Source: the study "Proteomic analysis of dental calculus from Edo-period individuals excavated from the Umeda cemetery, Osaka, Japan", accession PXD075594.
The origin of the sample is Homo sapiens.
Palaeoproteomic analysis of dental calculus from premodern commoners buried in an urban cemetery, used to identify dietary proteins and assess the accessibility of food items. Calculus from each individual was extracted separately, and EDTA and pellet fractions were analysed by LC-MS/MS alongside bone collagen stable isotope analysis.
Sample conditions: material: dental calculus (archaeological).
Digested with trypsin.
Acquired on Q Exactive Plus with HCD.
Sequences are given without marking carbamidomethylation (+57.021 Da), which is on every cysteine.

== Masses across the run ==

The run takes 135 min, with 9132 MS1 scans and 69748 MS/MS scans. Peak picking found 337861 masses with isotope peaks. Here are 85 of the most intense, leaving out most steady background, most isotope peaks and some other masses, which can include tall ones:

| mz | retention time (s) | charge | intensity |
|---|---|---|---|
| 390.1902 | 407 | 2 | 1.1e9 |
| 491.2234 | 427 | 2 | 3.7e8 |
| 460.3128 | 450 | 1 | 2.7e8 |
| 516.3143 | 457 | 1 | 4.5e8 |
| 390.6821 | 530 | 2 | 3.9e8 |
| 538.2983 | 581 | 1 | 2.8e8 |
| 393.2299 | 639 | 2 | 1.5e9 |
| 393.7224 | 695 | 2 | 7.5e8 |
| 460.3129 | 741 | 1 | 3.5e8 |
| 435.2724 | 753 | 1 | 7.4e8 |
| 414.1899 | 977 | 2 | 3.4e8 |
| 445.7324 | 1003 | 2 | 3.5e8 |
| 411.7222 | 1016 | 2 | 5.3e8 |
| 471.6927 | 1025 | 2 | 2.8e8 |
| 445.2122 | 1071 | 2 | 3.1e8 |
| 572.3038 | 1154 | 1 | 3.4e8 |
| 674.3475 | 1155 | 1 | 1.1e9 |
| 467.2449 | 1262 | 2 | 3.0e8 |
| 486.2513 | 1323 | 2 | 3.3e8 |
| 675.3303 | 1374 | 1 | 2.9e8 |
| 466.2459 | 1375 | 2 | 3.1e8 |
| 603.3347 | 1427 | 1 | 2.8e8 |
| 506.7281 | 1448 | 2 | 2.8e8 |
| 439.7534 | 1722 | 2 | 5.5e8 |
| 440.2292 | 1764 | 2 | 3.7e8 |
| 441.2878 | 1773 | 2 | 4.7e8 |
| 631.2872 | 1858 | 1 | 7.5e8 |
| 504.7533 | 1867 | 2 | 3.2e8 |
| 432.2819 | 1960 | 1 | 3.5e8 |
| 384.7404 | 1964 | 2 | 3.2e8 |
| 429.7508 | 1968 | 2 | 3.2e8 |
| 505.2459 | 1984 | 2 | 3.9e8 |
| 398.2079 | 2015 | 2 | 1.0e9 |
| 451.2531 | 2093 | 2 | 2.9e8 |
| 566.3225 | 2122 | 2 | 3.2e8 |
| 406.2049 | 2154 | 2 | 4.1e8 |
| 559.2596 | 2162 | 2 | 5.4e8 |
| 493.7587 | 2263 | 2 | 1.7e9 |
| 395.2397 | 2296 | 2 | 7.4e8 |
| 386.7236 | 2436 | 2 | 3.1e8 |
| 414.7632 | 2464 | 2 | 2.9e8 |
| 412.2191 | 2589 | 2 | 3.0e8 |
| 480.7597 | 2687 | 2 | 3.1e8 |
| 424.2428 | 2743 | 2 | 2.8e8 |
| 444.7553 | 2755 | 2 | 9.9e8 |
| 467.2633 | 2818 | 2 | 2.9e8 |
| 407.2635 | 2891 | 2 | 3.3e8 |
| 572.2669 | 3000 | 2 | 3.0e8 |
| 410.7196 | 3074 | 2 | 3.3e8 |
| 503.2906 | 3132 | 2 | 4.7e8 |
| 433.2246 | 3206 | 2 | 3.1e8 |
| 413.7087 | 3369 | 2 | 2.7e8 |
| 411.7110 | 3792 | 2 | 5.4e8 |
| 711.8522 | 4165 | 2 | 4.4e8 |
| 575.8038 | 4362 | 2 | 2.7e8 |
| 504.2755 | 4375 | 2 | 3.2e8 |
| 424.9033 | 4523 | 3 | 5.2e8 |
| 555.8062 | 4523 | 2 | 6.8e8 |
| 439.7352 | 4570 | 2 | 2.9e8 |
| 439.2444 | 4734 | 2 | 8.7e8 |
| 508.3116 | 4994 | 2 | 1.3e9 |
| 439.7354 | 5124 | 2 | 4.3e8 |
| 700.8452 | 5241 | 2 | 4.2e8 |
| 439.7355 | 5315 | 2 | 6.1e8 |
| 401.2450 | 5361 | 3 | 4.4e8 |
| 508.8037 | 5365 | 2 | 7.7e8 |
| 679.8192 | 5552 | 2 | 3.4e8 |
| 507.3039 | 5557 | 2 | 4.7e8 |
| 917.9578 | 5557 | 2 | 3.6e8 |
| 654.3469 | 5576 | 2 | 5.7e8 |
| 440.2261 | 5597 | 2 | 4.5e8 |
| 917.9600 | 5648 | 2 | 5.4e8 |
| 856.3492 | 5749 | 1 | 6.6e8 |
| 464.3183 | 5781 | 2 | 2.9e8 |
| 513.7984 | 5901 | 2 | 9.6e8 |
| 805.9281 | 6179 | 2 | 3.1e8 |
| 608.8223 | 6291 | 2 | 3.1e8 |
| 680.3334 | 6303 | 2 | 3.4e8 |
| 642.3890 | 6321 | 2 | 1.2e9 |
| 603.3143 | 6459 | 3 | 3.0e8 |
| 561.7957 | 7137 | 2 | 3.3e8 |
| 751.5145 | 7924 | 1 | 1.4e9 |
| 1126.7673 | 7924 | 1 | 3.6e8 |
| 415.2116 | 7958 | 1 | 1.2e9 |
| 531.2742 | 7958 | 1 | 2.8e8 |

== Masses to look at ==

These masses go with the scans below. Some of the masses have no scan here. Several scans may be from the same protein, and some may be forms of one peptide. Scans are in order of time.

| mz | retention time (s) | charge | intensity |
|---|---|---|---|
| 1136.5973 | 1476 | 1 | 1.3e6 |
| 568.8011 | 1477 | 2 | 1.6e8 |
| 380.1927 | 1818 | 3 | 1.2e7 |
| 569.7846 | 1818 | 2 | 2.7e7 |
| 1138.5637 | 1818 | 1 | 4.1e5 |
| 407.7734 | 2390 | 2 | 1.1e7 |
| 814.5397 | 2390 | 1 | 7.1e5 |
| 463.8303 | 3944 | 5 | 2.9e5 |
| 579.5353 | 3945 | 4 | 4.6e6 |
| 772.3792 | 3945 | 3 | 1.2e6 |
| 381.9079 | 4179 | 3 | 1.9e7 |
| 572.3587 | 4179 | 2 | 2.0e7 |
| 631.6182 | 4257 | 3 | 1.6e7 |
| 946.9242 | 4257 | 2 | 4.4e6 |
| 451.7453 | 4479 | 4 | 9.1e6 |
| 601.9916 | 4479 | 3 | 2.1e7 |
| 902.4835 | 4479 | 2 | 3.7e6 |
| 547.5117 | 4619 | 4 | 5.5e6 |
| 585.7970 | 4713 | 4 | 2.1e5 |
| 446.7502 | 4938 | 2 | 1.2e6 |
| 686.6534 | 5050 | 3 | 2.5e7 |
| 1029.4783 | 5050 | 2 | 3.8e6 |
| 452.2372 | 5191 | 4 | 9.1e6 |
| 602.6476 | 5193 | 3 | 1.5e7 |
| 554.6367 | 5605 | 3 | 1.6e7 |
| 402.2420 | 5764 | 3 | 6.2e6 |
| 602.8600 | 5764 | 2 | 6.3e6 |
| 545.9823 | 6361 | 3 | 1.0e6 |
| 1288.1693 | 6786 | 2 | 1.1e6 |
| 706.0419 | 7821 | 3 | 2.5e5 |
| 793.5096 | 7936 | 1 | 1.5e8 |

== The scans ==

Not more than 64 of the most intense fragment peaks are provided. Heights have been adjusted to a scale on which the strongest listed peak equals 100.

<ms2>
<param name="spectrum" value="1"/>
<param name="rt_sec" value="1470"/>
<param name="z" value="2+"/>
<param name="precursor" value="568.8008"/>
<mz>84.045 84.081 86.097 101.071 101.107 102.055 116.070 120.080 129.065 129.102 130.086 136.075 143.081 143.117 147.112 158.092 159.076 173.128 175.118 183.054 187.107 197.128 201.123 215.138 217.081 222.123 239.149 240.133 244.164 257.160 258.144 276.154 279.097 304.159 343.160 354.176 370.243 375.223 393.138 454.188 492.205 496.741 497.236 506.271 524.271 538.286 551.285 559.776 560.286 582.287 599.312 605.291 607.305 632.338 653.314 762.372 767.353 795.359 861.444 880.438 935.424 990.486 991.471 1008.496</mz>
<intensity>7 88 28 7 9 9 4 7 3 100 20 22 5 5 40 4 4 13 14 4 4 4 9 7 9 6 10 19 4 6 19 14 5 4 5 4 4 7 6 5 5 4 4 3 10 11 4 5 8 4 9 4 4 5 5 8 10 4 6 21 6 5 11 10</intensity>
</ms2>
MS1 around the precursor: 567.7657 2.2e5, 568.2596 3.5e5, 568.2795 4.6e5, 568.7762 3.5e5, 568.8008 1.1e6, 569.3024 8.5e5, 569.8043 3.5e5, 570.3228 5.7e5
Shortlist:
1. KQINDYVEK [99%]
Protein: Alpha-1-antitrypsin (SERPINA1, P01009)
Peak assignments: 84.045 is E-18 immonium, 84.081 is K-17 immonium, 86.097 is L/I immonium, 101.071 is Q immonium, 101.107 is a1, 102.055 is E immonium, 129.102 is y1-18, 130.086 is y1-17, 136.075 is Y immonium, 147.112 is y1, 239.149 is b2-18, 240.133 is b2-17, 257.160 is b2, 258.144 is y2-18, 276.154 is y2, 279.097 is internal DY, 343.160 is internal IND, 370.243 is b3, 375.223 is y3, 393.138 is internal NDY, 492.205 is internal NDYV, 538.286 is y4, 560.286 is parent-17^2, 582.287 is b5-17, 599.312 is b5, 653.314 is y5, 762.372 is b6, 767.353 is y6, 861.444 is b7, 880.438 is y7, 990.486 is b8, 991.471 is y8-17, 1008.496 is y8

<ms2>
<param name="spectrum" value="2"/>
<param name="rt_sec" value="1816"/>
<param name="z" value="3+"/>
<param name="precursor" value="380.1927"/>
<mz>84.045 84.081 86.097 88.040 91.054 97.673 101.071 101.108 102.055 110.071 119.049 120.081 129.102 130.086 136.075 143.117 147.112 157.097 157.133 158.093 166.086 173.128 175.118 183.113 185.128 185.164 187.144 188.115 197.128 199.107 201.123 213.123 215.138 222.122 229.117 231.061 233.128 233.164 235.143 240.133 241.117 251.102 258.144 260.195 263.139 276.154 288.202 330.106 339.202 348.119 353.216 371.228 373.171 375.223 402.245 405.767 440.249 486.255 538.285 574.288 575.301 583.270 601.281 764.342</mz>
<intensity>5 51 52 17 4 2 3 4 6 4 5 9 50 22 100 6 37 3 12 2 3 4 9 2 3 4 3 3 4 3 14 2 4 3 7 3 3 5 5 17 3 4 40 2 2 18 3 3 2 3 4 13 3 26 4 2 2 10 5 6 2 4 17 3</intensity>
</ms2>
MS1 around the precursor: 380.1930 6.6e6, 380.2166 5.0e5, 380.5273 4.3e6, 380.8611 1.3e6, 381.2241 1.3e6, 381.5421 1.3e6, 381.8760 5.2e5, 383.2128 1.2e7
Compared with scan 1, this peptide measures about 1.97 Da heavier. Recurring here: scan 1's y1, y2, y3 and y4. Shifted by that mass: that scan's b5 to 601.281, b6 to 764.342.
Shortlist:
1. KQ[+0.9840]IN[+0.9840]DYVEK [99%]
Protein: Alpha-1-antitrypsin (SERPINA1, P01009)
Peak assignments: 84.045 is E-18 immonium, 84.081 is K-17 immonium, 86.097 is L/I immonium, 88.040 is D immonium, 101.108 is a1, 102.055 is E immonium, 129.102 is y1-18, 130.086 is y1-17, 136.075 is Y immonium, 147.112 is y1, 188.115 is y3^2, 201.123 is internal IN[+0.9840]-28, 229.117 is internal IN[+0.9840], 231.061 is internal N[+0.9840]D, 235.143 is internal YV-28, 240.133 is b2-18, 241.117 is b2-17, 258.144 is b2, 263.139 is internal YV, 276.154 is y2, 353.216 is b3-18, 371.228 is b3, 375.223 is y3, 486.255 is b4, 538.285 is y4, 583.270 is b5-18, 601.281 is b5, 764.342 is b6

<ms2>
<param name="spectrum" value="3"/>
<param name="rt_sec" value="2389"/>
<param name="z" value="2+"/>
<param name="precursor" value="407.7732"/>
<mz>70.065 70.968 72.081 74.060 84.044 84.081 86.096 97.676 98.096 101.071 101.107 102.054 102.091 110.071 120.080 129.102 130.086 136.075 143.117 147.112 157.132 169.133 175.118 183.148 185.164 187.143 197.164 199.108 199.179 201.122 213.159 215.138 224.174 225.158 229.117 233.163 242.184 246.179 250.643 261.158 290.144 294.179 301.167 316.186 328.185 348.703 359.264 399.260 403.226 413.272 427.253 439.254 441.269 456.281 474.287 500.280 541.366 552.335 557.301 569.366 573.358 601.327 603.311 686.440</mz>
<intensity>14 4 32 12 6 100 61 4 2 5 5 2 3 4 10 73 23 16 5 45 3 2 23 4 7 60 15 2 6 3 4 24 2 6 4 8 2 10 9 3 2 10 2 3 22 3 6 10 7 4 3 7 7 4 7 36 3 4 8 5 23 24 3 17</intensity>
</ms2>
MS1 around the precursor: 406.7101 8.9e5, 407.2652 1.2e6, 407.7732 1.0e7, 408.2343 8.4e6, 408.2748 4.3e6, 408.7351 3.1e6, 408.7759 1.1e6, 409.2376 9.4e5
Shortlist:
1. KIVDLVK [99%]
Protein: Alpha-1-antitrypsin (SERPINA1, P01009)
Peak assignments: 72.081 is V immonium, 84.081 is K-17 immonium, 86.096 is L/I immonium, 101.107 is a1, 129.102 is y1-18, 130.086 is y1-17, 147.112 is y1, 224.174 is b2-18, 225.158 is b2-17, 242.184 is b2, 246.179 is y2, 328.185 is internal IVD, 359.264 is y3, 399.260 is parent-17^2, 427.253 is internal VDLV, 439.254 is b4-17, 441.269 is internal IVDL, 456.281 is b4, 474.287 is y4, 541.366 is a5, 552.335 is b5-17, 569.366 is b5, 573.358 is y5, 686.440 is y6

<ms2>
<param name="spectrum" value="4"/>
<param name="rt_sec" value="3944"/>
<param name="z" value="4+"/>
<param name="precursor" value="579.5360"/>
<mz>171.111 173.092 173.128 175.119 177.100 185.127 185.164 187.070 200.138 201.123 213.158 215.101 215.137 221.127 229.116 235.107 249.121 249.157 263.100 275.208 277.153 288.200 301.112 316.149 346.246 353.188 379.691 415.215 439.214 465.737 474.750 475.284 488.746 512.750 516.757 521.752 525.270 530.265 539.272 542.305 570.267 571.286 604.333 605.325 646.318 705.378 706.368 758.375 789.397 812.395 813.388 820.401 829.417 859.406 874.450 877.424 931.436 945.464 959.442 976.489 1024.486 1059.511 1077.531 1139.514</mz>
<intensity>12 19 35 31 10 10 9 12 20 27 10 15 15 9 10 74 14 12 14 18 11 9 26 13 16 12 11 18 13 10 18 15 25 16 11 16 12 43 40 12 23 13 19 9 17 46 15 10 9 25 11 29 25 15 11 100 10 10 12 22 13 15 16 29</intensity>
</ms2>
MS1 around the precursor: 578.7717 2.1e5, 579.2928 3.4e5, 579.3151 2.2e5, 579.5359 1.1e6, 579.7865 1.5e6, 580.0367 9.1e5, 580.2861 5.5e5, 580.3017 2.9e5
Shortlist:
1. KLYHSEAFTVN[+0.9840]FGDTEEAKK [99%]
Protein: Alpha-1-antitrypsin (SERPINA1, P01009)
Peak assignments: 173.128 is internal TV-28, 200.138 is internal AK, 201.123 is internal TV, 215.101 is internal VN[+0.9840], 221.127 is internal FT-28, 235.107 is internal N[+0.9840]F-28, 249.121 is internal FT, 249.157 is internal LY-28, 263.100 is internal N[+0.9840]F, 275.208 is y2, 277.153 is internal LY, 316.149 is internal TVN[+0.9840], 346.246 is y3, 353.188 is y6^2, 379.691 is b6^2, 415.215 is b7^2, 439.214 is y8^2, 475.284 is y4, 488.746 is b8^2, 512.750 is y9^2, 530.265 is b9-18^2, 539.272 is b9^2, 542.305 is b4, 570.267 is y10^2, 604.333 is y5, 646.318 is b11^2, 705.378 is y6, 758.375 is b6, 812.395 is b7-17, 820.401 is y7, 829.417 is b7, 859.406 is y8-18, 877.424 is y8, 976.489 is b8, 1024.486 is y9, 1059.511 is b9-18, 1077.531 is b9, 1139.514 is y10

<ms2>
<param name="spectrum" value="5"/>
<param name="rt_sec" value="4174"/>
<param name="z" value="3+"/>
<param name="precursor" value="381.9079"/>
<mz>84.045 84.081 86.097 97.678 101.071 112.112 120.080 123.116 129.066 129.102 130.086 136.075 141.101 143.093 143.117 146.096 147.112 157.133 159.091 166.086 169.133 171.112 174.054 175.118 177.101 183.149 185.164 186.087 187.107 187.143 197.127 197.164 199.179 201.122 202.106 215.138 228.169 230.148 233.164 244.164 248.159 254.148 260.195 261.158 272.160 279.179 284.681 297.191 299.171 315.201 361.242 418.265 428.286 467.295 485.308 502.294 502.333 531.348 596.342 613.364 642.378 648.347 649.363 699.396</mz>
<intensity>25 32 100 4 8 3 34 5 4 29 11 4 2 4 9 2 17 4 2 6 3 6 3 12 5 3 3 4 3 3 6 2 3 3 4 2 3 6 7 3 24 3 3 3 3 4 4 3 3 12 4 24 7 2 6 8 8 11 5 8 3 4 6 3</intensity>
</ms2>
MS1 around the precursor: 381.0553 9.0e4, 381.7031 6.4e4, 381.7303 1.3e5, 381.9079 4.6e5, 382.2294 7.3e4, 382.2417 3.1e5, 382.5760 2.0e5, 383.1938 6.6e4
Shortlist:
1. KSVLGQLGITK [99%]
Protein: Alpha-1-antitrypsin (SERPINA1, P01009)
Peak assignments: 84.045 is Q-17 immonium, 84.081 is K-17 immonium, 86.097 is L/I immonium, 101.071 is Q immonium, 129.102 is y1-18, 130.086 is y1-17, 143.117 is internal LG-28, 147.112 is y1, 171.112 is internal LG, 186.087 is internal GQ, 187.107 is internal SV, 187.143 is internal IT-28, 197.127 is internal IT-18, 201.122 is y4-17^2, 215.138 is internal IT, 230.148 is y2-18, 248.159 is y2, 254.148 is internal GIT-18, 272.160 is internal GIT, 297.191 is b3-18, 299.171 is internal LGQ, 315.201 is b3, 361.242 is y3, 418.265 is y4, 428.286 is b4, 467.295 is b5-18, 485.308 is b5, 531.348 is y5, 596.342 is b6-17, 613.364 is b6, 642.378 is y6-17, 699.396 is y7-17

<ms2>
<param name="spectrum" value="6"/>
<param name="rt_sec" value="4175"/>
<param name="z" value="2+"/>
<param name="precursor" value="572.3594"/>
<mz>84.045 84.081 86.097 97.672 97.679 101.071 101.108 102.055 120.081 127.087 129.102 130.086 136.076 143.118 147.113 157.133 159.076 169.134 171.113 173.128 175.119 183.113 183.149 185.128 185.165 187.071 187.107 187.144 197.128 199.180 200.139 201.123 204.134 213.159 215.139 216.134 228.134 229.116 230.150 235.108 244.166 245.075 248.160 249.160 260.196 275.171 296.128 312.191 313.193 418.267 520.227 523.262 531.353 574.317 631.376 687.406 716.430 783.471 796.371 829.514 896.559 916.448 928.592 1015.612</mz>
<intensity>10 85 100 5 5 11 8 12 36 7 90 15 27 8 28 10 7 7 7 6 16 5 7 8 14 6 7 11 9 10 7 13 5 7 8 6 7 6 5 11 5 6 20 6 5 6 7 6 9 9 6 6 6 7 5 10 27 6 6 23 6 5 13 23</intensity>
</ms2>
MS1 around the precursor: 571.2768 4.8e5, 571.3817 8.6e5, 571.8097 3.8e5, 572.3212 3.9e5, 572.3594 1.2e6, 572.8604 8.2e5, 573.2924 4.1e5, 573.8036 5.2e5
The same neutral mass as scan 5, at another charge and at about the same time. Shared peaks include that scan's y1, y2, y4 and y5.
Shortlist:
1. KSVLGQLGITK [99%]
Protein: Alpha-1-antitrypsin (SERPINA1, P01009)
Peak assignments: 84.045 is Q-17 immonium, 84.081 is K-17 immonium, 86.097 is L/I immonium, 101.071 is Q immonium, 101.108 is a1, 129.102 is y1-18, 130.086 is y1-17, 147.113 is y1, 216.134 is b2, 230.150 is y2-18, 248.160 is y2, 418.267 is y4, 531.353 is y5, 716.430 is y7, 783.471 is b8, 829.514 is y8, 896.559 is b9, 928.592 is y9, 1015.612 is y10

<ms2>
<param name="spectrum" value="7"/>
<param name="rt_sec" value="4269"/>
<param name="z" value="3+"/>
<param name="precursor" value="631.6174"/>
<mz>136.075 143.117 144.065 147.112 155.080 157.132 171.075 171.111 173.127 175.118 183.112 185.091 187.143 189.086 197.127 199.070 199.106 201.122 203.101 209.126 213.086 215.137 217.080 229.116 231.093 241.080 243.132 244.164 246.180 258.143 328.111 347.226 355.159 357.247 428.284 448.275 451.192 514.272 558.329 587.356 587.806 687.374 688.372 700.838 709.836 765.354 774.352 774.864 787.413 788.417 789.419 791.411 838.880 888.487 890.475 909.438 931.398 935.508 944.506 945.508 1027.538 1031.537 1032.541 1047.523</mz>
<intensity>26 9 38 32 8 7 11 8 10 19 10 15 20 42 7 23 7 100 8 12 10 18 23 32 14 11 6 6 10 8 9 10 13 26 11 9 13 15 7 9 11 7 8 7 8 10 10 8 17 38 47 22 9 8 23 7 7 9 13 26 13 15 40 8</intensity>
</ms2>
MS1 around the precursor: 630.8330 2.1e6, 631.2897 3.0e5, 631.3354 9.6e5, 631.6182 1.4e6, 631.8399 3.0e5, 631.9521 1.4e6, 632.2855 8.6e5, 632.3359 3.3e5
Shortlist:
1. DTEEEDFHVDQ[+0.9840]VTTVK [95%]
Protein: Alpha-1-antitrypsin (SERPINA1, P01009)
Peak assignments: 147.112 is y1, 189.086 is a2, 199.070 is b2-18, 217.080 is b2, 246.180 is y2, 328.111 is b3-18, 347.226 is y3, 448.275 is y4, 514.272 is y9^2, 587.806 is y10^2, 700.838 is y12-18^2, 709.836 is y12^2, 765.354 is y13-18^2, 774.352 is y13^2, 791.411 is y7, 838.880 is y14^2, 890.475 is y8, 1027.538 is y9

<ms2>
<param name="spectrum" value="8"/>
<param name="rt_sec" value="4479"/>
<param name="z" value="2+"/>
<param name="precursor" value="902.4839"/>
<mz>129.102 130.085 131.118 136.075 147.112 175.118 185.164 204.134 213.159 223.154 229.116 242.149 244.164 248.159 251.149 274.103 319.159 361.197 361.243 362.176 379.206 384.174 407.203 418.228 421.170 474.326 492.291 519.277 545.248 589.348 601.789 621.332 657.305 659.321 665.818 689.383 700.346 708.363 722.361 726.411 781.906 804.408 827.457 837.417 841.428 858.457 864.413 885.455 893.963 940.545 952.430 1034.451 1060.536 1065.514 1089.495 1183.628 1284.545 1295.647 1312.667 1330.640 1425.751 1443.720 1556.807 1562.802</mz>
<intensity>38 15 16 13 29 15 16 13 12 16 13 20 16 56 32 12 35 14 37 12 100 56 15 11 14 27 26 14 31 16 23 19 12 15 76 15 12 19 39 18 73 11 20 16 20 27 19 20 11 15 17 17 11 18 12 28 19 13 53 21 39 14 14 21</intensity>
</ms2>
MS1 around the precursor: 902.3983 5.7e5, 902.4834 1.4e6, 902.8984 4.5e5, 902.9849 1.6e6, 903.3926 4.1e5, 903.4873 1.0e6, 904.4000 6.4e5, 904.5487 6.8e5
Shortlist:
1. LQHLENELTHDIITK [99%]
Protein: Alpha-1-antitrypsin (SERPINA1, P01009)
Peak assignments: 129.102 is y1-18, 130.085 is y1-17, 147.112 is y1, 223.154 is internal HL-28, 229.116 is internal DI, 242.149 is b2, 248.159 is y2, 251.149 is internal HL, 361.197 is b3-18, 361.243 is y3, 362.176 is b3-17, 379.206 is b3, 474.326 is y4, 492.291 is b4, 589.348 is y5, 621.332 is b5, 657.305 is b11-17^2, 665.818 is b11^2, 722.361 is b12^2, 726.411 is y6, 781.906 is y13^2, 827.457 is y7, 837.417 is y14-17^2, 864.413 is b7, 893.963 is parent-17^2, 940.545 is y8, 1060.536 is b9-18, 1183.628 is y10, 1295.647 is y11-17, 1312.667 is y11, 1330.640 is b11, 1425.751 is y12, 1443.720 is b12, 1556.807 is b13, 1562.802 is y13

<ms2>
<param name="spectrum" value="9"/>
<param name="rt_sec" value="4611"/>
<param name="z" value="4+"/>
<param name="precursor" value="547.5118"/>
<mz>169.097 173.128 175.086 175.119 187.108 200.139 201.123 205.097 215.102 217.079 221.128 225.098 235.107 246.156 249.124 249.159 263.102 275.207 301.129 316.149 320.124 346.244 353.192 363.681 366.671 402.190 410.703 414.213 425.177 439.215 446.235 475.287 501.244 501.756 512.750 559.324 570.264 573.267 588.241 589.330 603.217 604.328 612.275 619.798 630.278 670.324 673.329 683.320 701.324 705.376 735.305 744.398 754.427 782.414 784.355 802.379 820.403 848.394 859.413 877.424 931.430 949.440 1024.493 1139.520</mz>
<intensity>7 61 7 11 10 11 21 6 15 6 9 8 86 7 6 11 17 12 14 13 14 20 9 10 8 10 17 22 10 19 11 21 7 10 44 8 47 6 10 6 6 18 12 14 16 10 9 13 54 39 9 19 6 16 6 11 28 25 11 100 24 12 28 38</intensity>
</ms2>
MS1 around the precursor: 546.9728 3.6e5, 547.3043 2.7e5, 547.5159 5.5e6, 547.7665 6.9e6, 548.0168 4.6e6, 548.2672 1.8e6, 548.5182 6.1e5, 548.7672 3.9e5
Relative to scan 4, the neutral mass is about 128.10 Da lighter. Shared peaks include scan 4's y6^2, y7, y8, y8^2, y9, y9^2, y10 and y10^2. Shifted by that mass: scan 4's b4 to 414.213 (b3 here), b7 to 701.324 (b6 here), b8 to 848.394 (b7 here), b9 to 949.440 (b8 here).
Shortlist:
1. LYHSEAFTVN[+0.9840]FGDTEEAKK [99%]
Protein: Alpha-1-antitrypsin (SERPINA1, P01009)
Peak assignments: 173.128 is internal TV-28, 187.108 is internal VN[+0.9840]-28, 200.139 is internal AK, 201.123 is internal TV, 205.097 is internal FG, 215.102 is internal VN[+0.9840], 221.128 is internal FT-28, 225.098 is internal HS, 235.107 is internal N[+0.9840]F-28, 249.124 is internal FT, 249.159 is a2, 263.102 is internal N[+0.9840]F, 275.207 is y2, 301.129 is internal YH, 316.149 is internal TVN[+0.9840], 320.124 is internal N[+0.9840]FG, 346.244 is y3, 353.192 is y6^2, 402.190 is y7-17^2, 410.703 is y7^2, 414.213 is b3, 425.177 is internal HSEA, 439.215 is y8^2, 475.287 is y4, 501.244 is b4, 512.750 is y9^2, 570.264 is y10^2, 573.267 is b10-18^2, 604.328 is y5, 612.275 is b5-18, 619.798 is y11^2, 670.324 is y12^2, 673.329 is a6, 683.320 is b6-18, 701.324 is b6, 705.376 is y6, 820.403 is y7, 848.394 is b7, 859.413 is y8-18, 877.424 is y8, 931.430 is b8-18, 949.440 is b8, 1024.493 is y9, 1139.520 is y10

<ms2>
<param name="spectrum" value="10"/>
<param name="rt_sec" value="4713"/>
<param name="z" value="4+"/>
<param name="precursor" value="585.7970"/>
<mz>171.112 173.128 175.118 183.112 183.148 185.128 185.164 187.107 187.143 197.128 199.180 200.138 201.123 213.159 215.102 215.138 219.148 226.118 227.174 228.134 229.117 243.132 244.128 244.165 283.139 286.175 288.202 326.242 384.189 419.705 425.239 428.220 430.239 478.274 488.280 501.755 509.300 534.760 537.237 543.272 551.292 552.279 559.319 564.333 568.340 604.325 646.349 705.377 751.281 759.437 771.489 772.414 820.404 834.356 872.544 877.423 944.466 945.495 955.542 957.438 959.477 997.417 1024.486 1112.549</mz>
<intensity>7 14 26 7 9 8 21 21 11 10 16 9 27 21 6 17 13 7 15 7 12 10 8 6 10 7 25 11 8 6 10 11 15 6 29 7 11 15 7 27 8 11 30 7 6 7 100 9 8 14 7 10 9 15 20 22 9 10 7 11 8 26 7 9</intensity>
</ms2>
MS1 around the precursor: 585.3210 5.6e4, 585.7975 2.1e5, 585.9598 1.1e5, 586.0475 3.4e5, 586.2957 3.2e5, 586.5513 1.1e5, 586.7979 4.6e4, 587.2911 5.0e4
Shortlist: no reliable match

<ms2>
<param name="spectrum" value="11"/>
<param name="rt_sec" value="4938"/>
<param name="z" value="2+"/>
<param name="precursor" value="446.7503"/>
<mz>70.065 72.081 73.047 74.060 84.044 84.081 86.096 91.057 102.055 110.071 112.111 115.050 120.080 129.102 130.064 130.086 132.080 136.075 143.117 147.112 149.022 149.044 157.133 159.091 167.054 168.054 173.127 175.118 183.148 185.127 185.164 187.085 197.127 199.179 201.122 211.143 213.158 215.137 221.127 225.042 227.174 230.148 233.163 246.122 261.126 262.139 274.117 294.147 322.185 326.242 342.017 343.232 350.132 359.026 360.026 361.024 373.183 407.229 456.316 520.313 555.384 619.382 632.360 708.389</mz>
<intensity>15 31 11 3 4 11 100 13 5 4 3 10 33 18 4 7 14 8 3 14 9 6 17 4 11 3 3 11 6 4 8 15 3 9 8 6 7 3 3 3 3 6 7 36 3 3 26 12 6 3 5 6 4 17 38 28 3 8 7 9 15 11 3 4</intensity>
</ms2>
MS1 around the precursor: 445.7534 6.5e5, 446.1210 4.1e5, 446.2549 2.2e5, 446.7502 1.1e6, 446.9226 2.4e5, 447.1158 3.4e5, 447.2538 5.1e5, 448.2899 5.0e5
Shortlist:
1. SWVLLM[+15.9949]K [99%]
Protein: Alpha-1-antitrypsin (SERPINA1, P01009)
Peak assignments: 72.081 is V immonium, 84.081 is K-17 immonium, 86.096 is L/I immonium, 129.102 is y1-18, 130.086 is y1-17, 147.112 is y1, 159.091 is W immonium, 230.148 is y2-64, 246.122 is a2, 274.117 is b2, 294.147 is y2, 326.242 is internal VLL, 343.232 is y3-64, 373.183 is b3, 407.229 is y3, 456.316 is y4-64, 520.313 is y4, 555.384 is y5-64, 619.382 is y5

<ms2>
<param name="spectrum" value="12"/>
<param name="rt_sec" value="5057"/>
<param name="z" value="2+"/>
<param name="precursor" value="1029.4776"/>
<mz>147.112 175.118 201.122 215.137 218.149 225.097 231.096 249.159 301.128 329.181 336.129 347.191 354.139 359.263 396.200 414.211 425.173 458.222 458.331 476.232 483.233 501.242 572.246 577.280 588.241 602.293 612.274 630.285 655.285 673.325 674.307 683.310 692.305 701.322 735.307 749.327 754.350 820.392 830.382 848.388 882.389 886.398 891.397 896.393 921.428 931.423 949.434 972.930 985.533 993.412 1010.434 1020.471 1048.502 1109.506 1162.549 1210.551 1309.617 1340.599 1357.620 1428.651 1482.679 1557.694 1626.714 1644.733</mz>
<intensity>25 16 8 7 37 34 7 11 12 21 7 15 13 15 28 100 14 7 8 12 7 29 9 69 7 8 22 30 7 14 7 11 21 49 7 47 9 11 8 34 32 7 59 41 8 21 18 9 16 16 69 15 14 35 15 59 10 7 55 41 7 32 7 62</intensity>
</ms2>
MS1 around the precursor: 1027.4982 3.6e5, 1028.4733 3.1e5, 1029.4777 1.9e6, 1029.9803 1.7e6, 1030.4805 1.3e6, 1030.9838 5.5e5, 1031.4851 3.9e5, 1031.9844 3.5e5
Against scan 9, the neutral mass is about 129.08 Da lighter. Shared peaks include that scan's b3, b4, b6, b7 and b8. Shifted by that mass: that scan's y10 to 1010.434 (y9 here).
Shortlist:
1. LYHSEAFTVNFGDTEEAK [99%]
Protein: Alpha-1-antitrypsin (SERPINA1, P01009)
Peak assignments: 147.112 is y1, 201.122 is y2-17, 218.149 is y2, 225.097 is internal HS, 231.096 is internal TE, 249.159 is a2, 301.128 is internal YH, 329.181 is y3-18, 336.129 is internal HSE-18, 347.191 is y3, 354.139 is internal HSE, 396.200 is b3-18, 414.211 is b3, 425.173 is internal HSEA, 458.222 is y4-18, 476.232 is y4, 483.233 is b4-18, 501.242 is b4, 577.280 is y5, 602.293 is a5, 612.274 is b5-18, 630.285 is b5, 673.325 is a6, 683.310 is b6-18, 692.305 is y6, 701.322 is b6, 749.327 is y7, 820.392 is a7, 830.382 is b7-18, 848.388 is b7, 882.389 is y16-18^2, 891.397 is y16^2, 896.393 is y8, 931.423 is b8-18, 949.434 is b8, 972.930 is y17^2, 993.412 is y9-17, 1010.434 is y9, 1020.471 is parent-18^2, 1048.502 is b9, 1109.506 is y10, 1162.549 is b10, 1210.551 is y11, 1309.617 is b11, 1340.599 is y12-17, 1357.620 is y12, 1428.651 is y13, 1557.694 is y14, 1626.714 is y15-18, 1644.733 is y15

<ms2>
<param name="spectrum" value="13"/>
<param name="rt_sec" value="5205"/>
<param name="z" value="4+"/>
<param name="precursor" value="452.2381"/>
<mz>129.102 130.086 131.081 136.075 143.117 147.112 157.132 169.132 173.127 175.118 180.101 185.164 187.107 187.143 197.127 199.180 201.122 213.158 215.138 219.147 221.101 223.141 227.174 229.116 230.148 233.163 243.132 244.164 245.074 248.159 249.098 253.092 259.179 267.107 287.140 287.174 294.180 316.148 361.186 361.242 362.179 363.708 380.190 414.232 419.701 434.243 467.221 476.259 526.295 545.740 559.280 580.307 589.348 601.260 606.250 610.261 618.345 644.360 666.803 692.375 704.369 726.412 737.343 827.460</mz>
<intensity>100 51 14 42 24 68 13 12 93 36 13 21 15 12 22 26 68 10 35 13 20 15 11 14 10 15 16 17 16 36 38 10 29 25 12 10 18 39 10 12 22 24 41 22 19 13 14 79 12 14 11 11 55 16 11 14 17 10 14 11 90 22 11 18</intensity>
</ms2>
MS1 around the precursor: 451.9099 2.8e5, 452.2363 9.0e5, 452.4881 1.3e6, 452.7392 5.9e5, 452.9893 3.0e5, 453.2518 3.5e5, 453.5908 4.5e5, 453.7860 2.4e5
Against scan 8, the neutral mass is about 1.97 Da heavier. Shared peaks include scan 8's y1, y2, y3, y5, y6 and y7. Moved by the same mass, divided by the ion's charge: scan 8's b11^2 to 666.803.
Shortlist:
1. LQ[+0.9840]HLEN[+0.9840]ELTHDIITK [98%]
Protein: Alpha-1-antitrypsin (SERPINA1, P01009)
Peak assignments: 129.102 is y1-18, 130.086 is y1-17, 147.112 is y1, 215.138 is a2, 230.148 is y2-18, 243.132 is b2, 248.159 is y2, 361.242 is y3, 362.179 is b3-18, 363.708 is y6^2, 380.190 is b3, 414.232 is y7^2, 467.221 is internal LTHD, 526.295 is y9-18^2, 589.348 is y5, 666.803 is b11^2, 726.412 is y6, 737.343 is b6, 827.460 is y7

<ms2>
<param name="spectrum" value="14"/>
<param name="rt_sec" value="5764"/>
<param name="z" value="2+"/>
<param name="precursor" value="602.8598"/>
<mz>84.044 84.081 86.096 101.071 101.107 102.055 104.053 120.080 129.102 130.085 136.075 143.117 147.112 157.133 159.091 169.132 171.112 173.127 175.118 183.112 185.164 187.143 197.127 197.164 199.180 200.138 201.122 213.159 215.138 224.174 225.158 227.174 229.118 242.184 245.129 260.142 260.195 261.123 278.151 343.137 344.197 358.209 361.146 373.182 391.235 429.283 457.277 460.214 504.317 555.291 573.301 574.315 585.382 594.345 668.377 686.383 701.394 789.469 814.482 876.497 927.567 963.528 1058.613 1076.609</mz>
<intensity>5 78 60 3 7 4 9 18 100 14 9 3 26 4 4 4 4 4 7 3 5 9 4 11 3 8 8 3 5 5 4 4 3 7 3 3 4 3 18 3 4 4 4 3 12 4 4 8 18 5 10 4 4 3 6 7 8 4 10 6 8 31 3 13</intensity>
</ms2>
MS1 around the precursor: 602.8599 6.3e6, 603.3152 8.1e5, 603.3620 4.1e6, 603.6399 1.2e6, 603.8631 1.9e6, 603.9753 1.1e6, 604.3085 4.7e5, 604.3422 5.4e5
Shortlist:
1. KLSSWVLLMK [99%]
Protein: Alpha-1-antitrypsin (SERPINA1, P01009)
Peak assignments: 84.081 is K-17 immonium, 86.096 is L/I immonium, 101.107 is a1, 104.053 is M immonium, 129.102 is y1-18, 130.085 is y1-17, 147.112 is y1, 159.091 is W immonium, 173.127 is internal LS-28, 183.112 is internal LS-18, 185.164 is internal VL-28, 199.180 is internal LL-28, 201.122 is internal LS, 213.159 is internal VL, 224.174 is b2-18, 225.158 is b2-17, 227.174 is internal LL, 242.184 is b2, 245.129 is internal LM, 260.142 is y2-18, 261.123 is y2-17, 278.151 is y2, 343.137 is internal SSW-18, 361.146 is internal SSW, 373.182 is internal SWV, 391.235 is y3, 460.214 is internal SSWV, 504.317 is y4, 594.345 is parent-17^2, 701.394 is b6, 789.469 is y6, 814.482 is b7, 876.497 is y7, 927.567 is b8, 963.528 is y8, 1058.613 is b9, 1076.609 is y9

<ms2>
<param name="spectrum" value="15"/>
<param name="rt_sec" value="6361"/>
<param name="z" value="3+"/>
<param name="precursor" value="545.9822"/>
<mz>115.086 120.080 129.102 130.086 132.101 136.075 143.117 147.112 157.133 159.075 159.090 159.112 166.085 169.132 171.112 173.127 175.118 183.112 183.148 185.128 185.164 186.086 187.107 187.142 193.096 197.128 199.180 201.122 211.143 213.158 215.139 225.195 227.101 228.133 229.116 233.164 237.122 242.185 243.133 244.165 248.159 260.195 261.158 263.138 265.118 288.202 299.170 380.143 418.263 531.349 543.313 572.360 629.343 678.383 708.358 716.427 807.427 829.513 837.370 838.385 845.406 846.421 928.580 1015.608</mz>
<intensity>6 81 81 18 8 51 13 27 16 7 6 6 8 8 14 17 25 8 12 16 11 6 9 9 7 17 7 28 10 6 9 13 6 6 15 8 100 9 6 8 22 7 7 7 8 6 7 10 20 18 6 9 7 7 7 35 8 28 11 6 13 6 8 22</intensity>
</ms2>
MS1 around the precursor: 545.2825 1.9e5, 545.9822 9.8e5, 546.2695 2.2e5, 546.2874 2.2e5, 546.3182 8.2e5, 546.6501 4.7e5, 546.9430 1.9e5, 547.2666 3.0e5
Compared with scan 6, this peptide measures about 492.22 Da heavier. Recurring here: scan 6's y1, y2, y4, y5, y7, y8, y9 and y10. Shifted by that mass: scan 6's b2 to 708.358 (b6 here).
Shortlist:
1. TYDLKSVLGQLGITK [99%]
Protein: Alpha-1-antitrypsin (SERPINA1, P01009)
Peak assignments: 129.102 is y1-18, 130.086 is y1-17, 136.075 is Y immonium, 143.117 is internal LG-28, 147.112 is y1, 159.112 is internal SV-28, 171.112 is internal LG, 185.164 is internal VL-28, 186.086 is internal GQ, 187.107 is internal SV, 187.142 is internal IT-28, 197.128 is internal IT-18, 201.122 is y4-17^2, 213.158 is internal VL, 215.139 is internal IT, 229.116 is internal DL, 237.122 is a2, 242.185 is internal LK, 248.159 is y2, 265.118 is b2, 299.170 is internal LGQ, 380.143 is b3, 418.263 is y4, 531.349 is y5, 572.360 is y11^2, 629.343 is b12-18^2, 708.358 is b6, 716.427 is y7, 807.427 is b7, 829.513 is y8, 928.580 is y9, 1015.608 is y10

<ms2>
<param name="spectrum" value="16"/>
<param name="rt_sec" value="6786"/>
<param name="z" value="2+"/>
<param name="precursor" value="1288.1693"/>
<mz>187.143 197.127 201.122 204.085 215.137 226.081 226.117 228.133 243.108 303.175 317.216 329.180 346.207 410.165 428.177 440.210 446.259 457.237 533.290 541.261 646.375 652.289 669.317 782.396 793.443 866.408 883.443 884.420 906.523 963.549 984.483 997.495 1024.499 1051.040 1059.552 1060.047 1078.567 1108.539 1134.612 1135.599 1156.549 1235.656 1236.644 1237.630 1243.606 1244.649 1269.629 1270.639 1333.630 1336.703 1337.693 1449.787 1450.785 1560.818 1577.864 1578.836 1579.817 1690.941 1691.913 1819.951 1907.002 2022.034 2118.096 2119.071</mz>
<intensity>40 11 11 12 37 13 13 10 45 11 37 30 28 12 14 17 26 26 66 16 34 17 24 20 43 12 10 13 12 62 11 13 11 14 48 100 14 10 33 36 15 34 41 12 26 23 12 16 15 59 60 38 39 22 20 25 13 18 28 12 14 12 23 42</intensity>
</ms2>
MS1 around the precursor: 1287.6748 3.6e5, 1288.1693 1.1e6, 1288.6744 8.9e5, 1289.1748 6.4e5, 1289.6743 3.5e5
Shortlist:
1. TLNQPDSQLQLTTGN[+0.9840]GLFLSEGLK [95%]
Protein: Alpha-1-antitrypsin (SERPINA1, P01009)
Peak assignments: 187.143 is a2, 197.127 is b2-18, 201.122 is internal LS, 215.137 is b2, 226.117 is internal QP, 228.133 is internal LN, 243.108 is internal NQ, 317.216 is y3, 329.180 is b3, 428.177 is internal QPDS, 440.210 is b4-17, 446.259 is y4, 457.237 is b4, 533.290 is y5, 541.261 is internal PDSQL, 646.375 is y6, 652.289 is b6-17, 669.317 is b6, 793.443 is y7, 866.408 is b8-18, 884.420 is b8, 906.523 is y8, 963.549 is y9, 997.495 is b9, 1051.040 is y20-18^2, 1060.047 is y20^2, 1078.567 is y10, 1135.599 is y11, 1236.644 is y12, 1237.630 is y23^2, 1337.693 is y13, 1450.785 is y14, 1560.818 is y15-18, 1578.836 is y15, 1691.913 is y16, 1819.951 is y17, 1907.002 is y18, 2022.034 is y19, 2119.071 is y20

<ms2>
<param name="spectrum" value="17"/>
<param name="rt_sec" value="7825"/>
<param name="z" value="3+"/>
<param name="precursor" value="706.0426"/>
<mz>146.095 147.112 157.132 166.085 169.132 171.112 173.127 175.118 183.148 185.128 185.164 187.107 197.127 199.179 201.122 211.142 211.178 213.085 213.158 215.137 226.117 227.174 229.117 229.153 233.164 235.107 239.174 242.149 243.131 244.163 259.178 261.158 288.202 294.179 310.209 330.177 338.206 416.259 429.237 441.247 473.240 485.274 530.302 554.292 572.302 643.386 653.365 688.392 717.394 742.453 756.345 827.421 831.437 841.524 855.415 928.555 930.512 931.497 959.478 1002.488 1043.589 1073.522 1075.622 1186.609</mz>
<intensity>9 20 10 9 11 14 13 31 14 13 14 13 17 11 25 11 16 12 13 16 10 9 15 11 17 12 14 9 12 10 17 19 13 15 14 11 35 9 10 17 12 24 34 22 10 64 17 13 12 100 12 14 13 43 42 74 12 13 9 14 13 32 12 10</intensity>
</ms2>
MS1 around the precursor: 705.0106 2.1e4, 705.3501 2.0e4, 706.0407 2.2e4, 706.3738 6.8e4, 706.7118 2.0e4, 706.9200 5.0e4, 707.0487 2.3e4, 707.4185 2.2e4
Shortlist:
1. [+26.0157]-ELDRDTVFALVNYIFFK [55%]
Protein: Alpha-1-antitrypsin (SERPINA1, P01009), if the peptide is right
Peak assignments: 147.112 is y1, 294.179 is y2, 441.247 is y3, 717.394 is y5, 756.345 is b6, 827.421 is a7, 831.437 is y6, 855.415 is b7, 930.512 is y7, 1002.488 is b8, 1043.589 is y8, 1073.522 is b9, 1186.609 is b10

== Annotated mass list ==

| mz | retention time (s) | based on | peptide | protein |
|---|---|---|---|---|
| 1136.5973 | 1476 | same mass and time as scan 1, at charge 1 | KQINDYVEK | SERPINA1 |
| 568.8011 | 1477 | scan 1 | KQINDYVEK | SERPINA1 |
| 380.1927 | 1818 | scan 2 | KQ[+0.9840]IN[+0.9840]DYVEK | SERPINA1 |
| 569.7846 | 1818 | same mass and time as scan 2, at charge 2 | KQ[+0.9840]IN[+0.9840]DYVEK | SERPINA1 |
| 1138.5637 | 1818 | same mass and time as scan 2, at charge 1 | KQ[+0.9840]IN[+0.9840]DYVEK | SERPINA1 |
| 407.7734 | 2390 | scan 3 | KIVDLVK | SERPINA1 |
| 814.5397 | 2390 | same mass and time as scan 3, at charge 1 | KIVDLVK | SERPINA1 |
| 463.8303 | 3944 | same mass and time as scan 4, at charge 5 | KLYHSEAFTVN[+0.9840]FGDTEEAKK | SERPINA1 |
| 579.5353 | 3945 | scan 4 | KLYHSEAFTVN[+0.9840]FGDTEEAKK | SERPINA1 |
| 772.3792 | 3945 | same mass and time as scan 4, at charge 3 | KLYHSEAFTVN[+0.9840]FGDTEEAKK | SERPINA1 |
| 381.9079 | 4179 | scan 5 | KSVLGQLGITK | SERPINA1 |
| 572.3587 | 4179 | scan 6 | KSVLGQLGITK | SERPINA1 |
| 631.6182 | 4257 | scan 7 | DTEEEDFHVDQ[+0.9840]VTTVK | SERPINA1 |
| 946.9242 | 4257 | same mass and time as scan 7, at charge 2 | DTEEEDFHVDQ[+0.9840]VTTVK | SERPINA1 |
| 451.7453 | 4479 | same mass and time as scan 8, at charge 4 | LQHLENELTHDIITK | SERPINA1 |
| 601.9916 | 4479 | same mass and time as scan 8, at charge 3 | LQHLENELTHDIITK | SERPINA1 |
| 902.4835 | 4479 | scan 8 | LQHLENELTHDIITK | SERPINA1 |
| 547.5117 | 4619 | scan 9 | LYHSEAFTVN[+0.9840]FGDTEEAKK | SERPINA1 |
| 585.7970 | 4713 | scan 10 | unknown | - |
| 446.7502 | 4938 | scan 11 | SWVLLM[+15.9949]K | SERPINA1 |
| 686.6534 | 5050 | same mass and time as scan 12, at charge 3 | LYHSEAFTVNFGDTEEAK | SERPINA1 |
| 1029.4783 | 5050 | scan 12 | LYHSEAFTVNFGDTEEAK | SERPINA1 |
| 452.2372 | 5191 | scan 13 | LQ[+0.9840]HLEN[+0.9840]ELTHDIITK | SERPINA1 |
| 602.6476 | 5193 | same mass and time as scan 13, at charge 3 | LQ[+0.9840]HLEN[+0.9840]ELTHDIITK | SERPINA1 |
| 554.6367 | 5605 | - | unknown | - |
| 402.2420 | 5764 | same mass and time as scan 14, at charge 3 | KLSSWVLLMK | SERPINA1 |
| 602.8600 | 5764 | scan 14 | KLSSWVLLMK | SERPINA1 |
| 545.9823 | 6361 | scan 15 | TYDLKSVLGQLGITK | SERPINA1 |
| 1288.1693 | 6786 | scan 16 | TLNQPDSQLQLTTGN[+0.9840]GLFLSEGLK | SERPINA1 |
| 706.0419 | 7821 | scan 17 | [+26.0157]-ELDRDTVFALVNYIFFK (uncertain) | SERPINA1, if the peptide is right |
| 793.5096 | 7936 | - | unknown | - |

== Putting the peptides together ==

- Scans 1, 2, 3, 4, 5, 6, 7, 8, 9, 11, 12, 13, 14, 15 and 16: 12 peptides of Alpha-1-antitrypsin (SERPINA1, P01009). These scans cover residues 126-149, 160-187, 192-198, 226-241, 258-267, 284-298 and 320-334 of its 418 residues. Scan 17 may belong here too.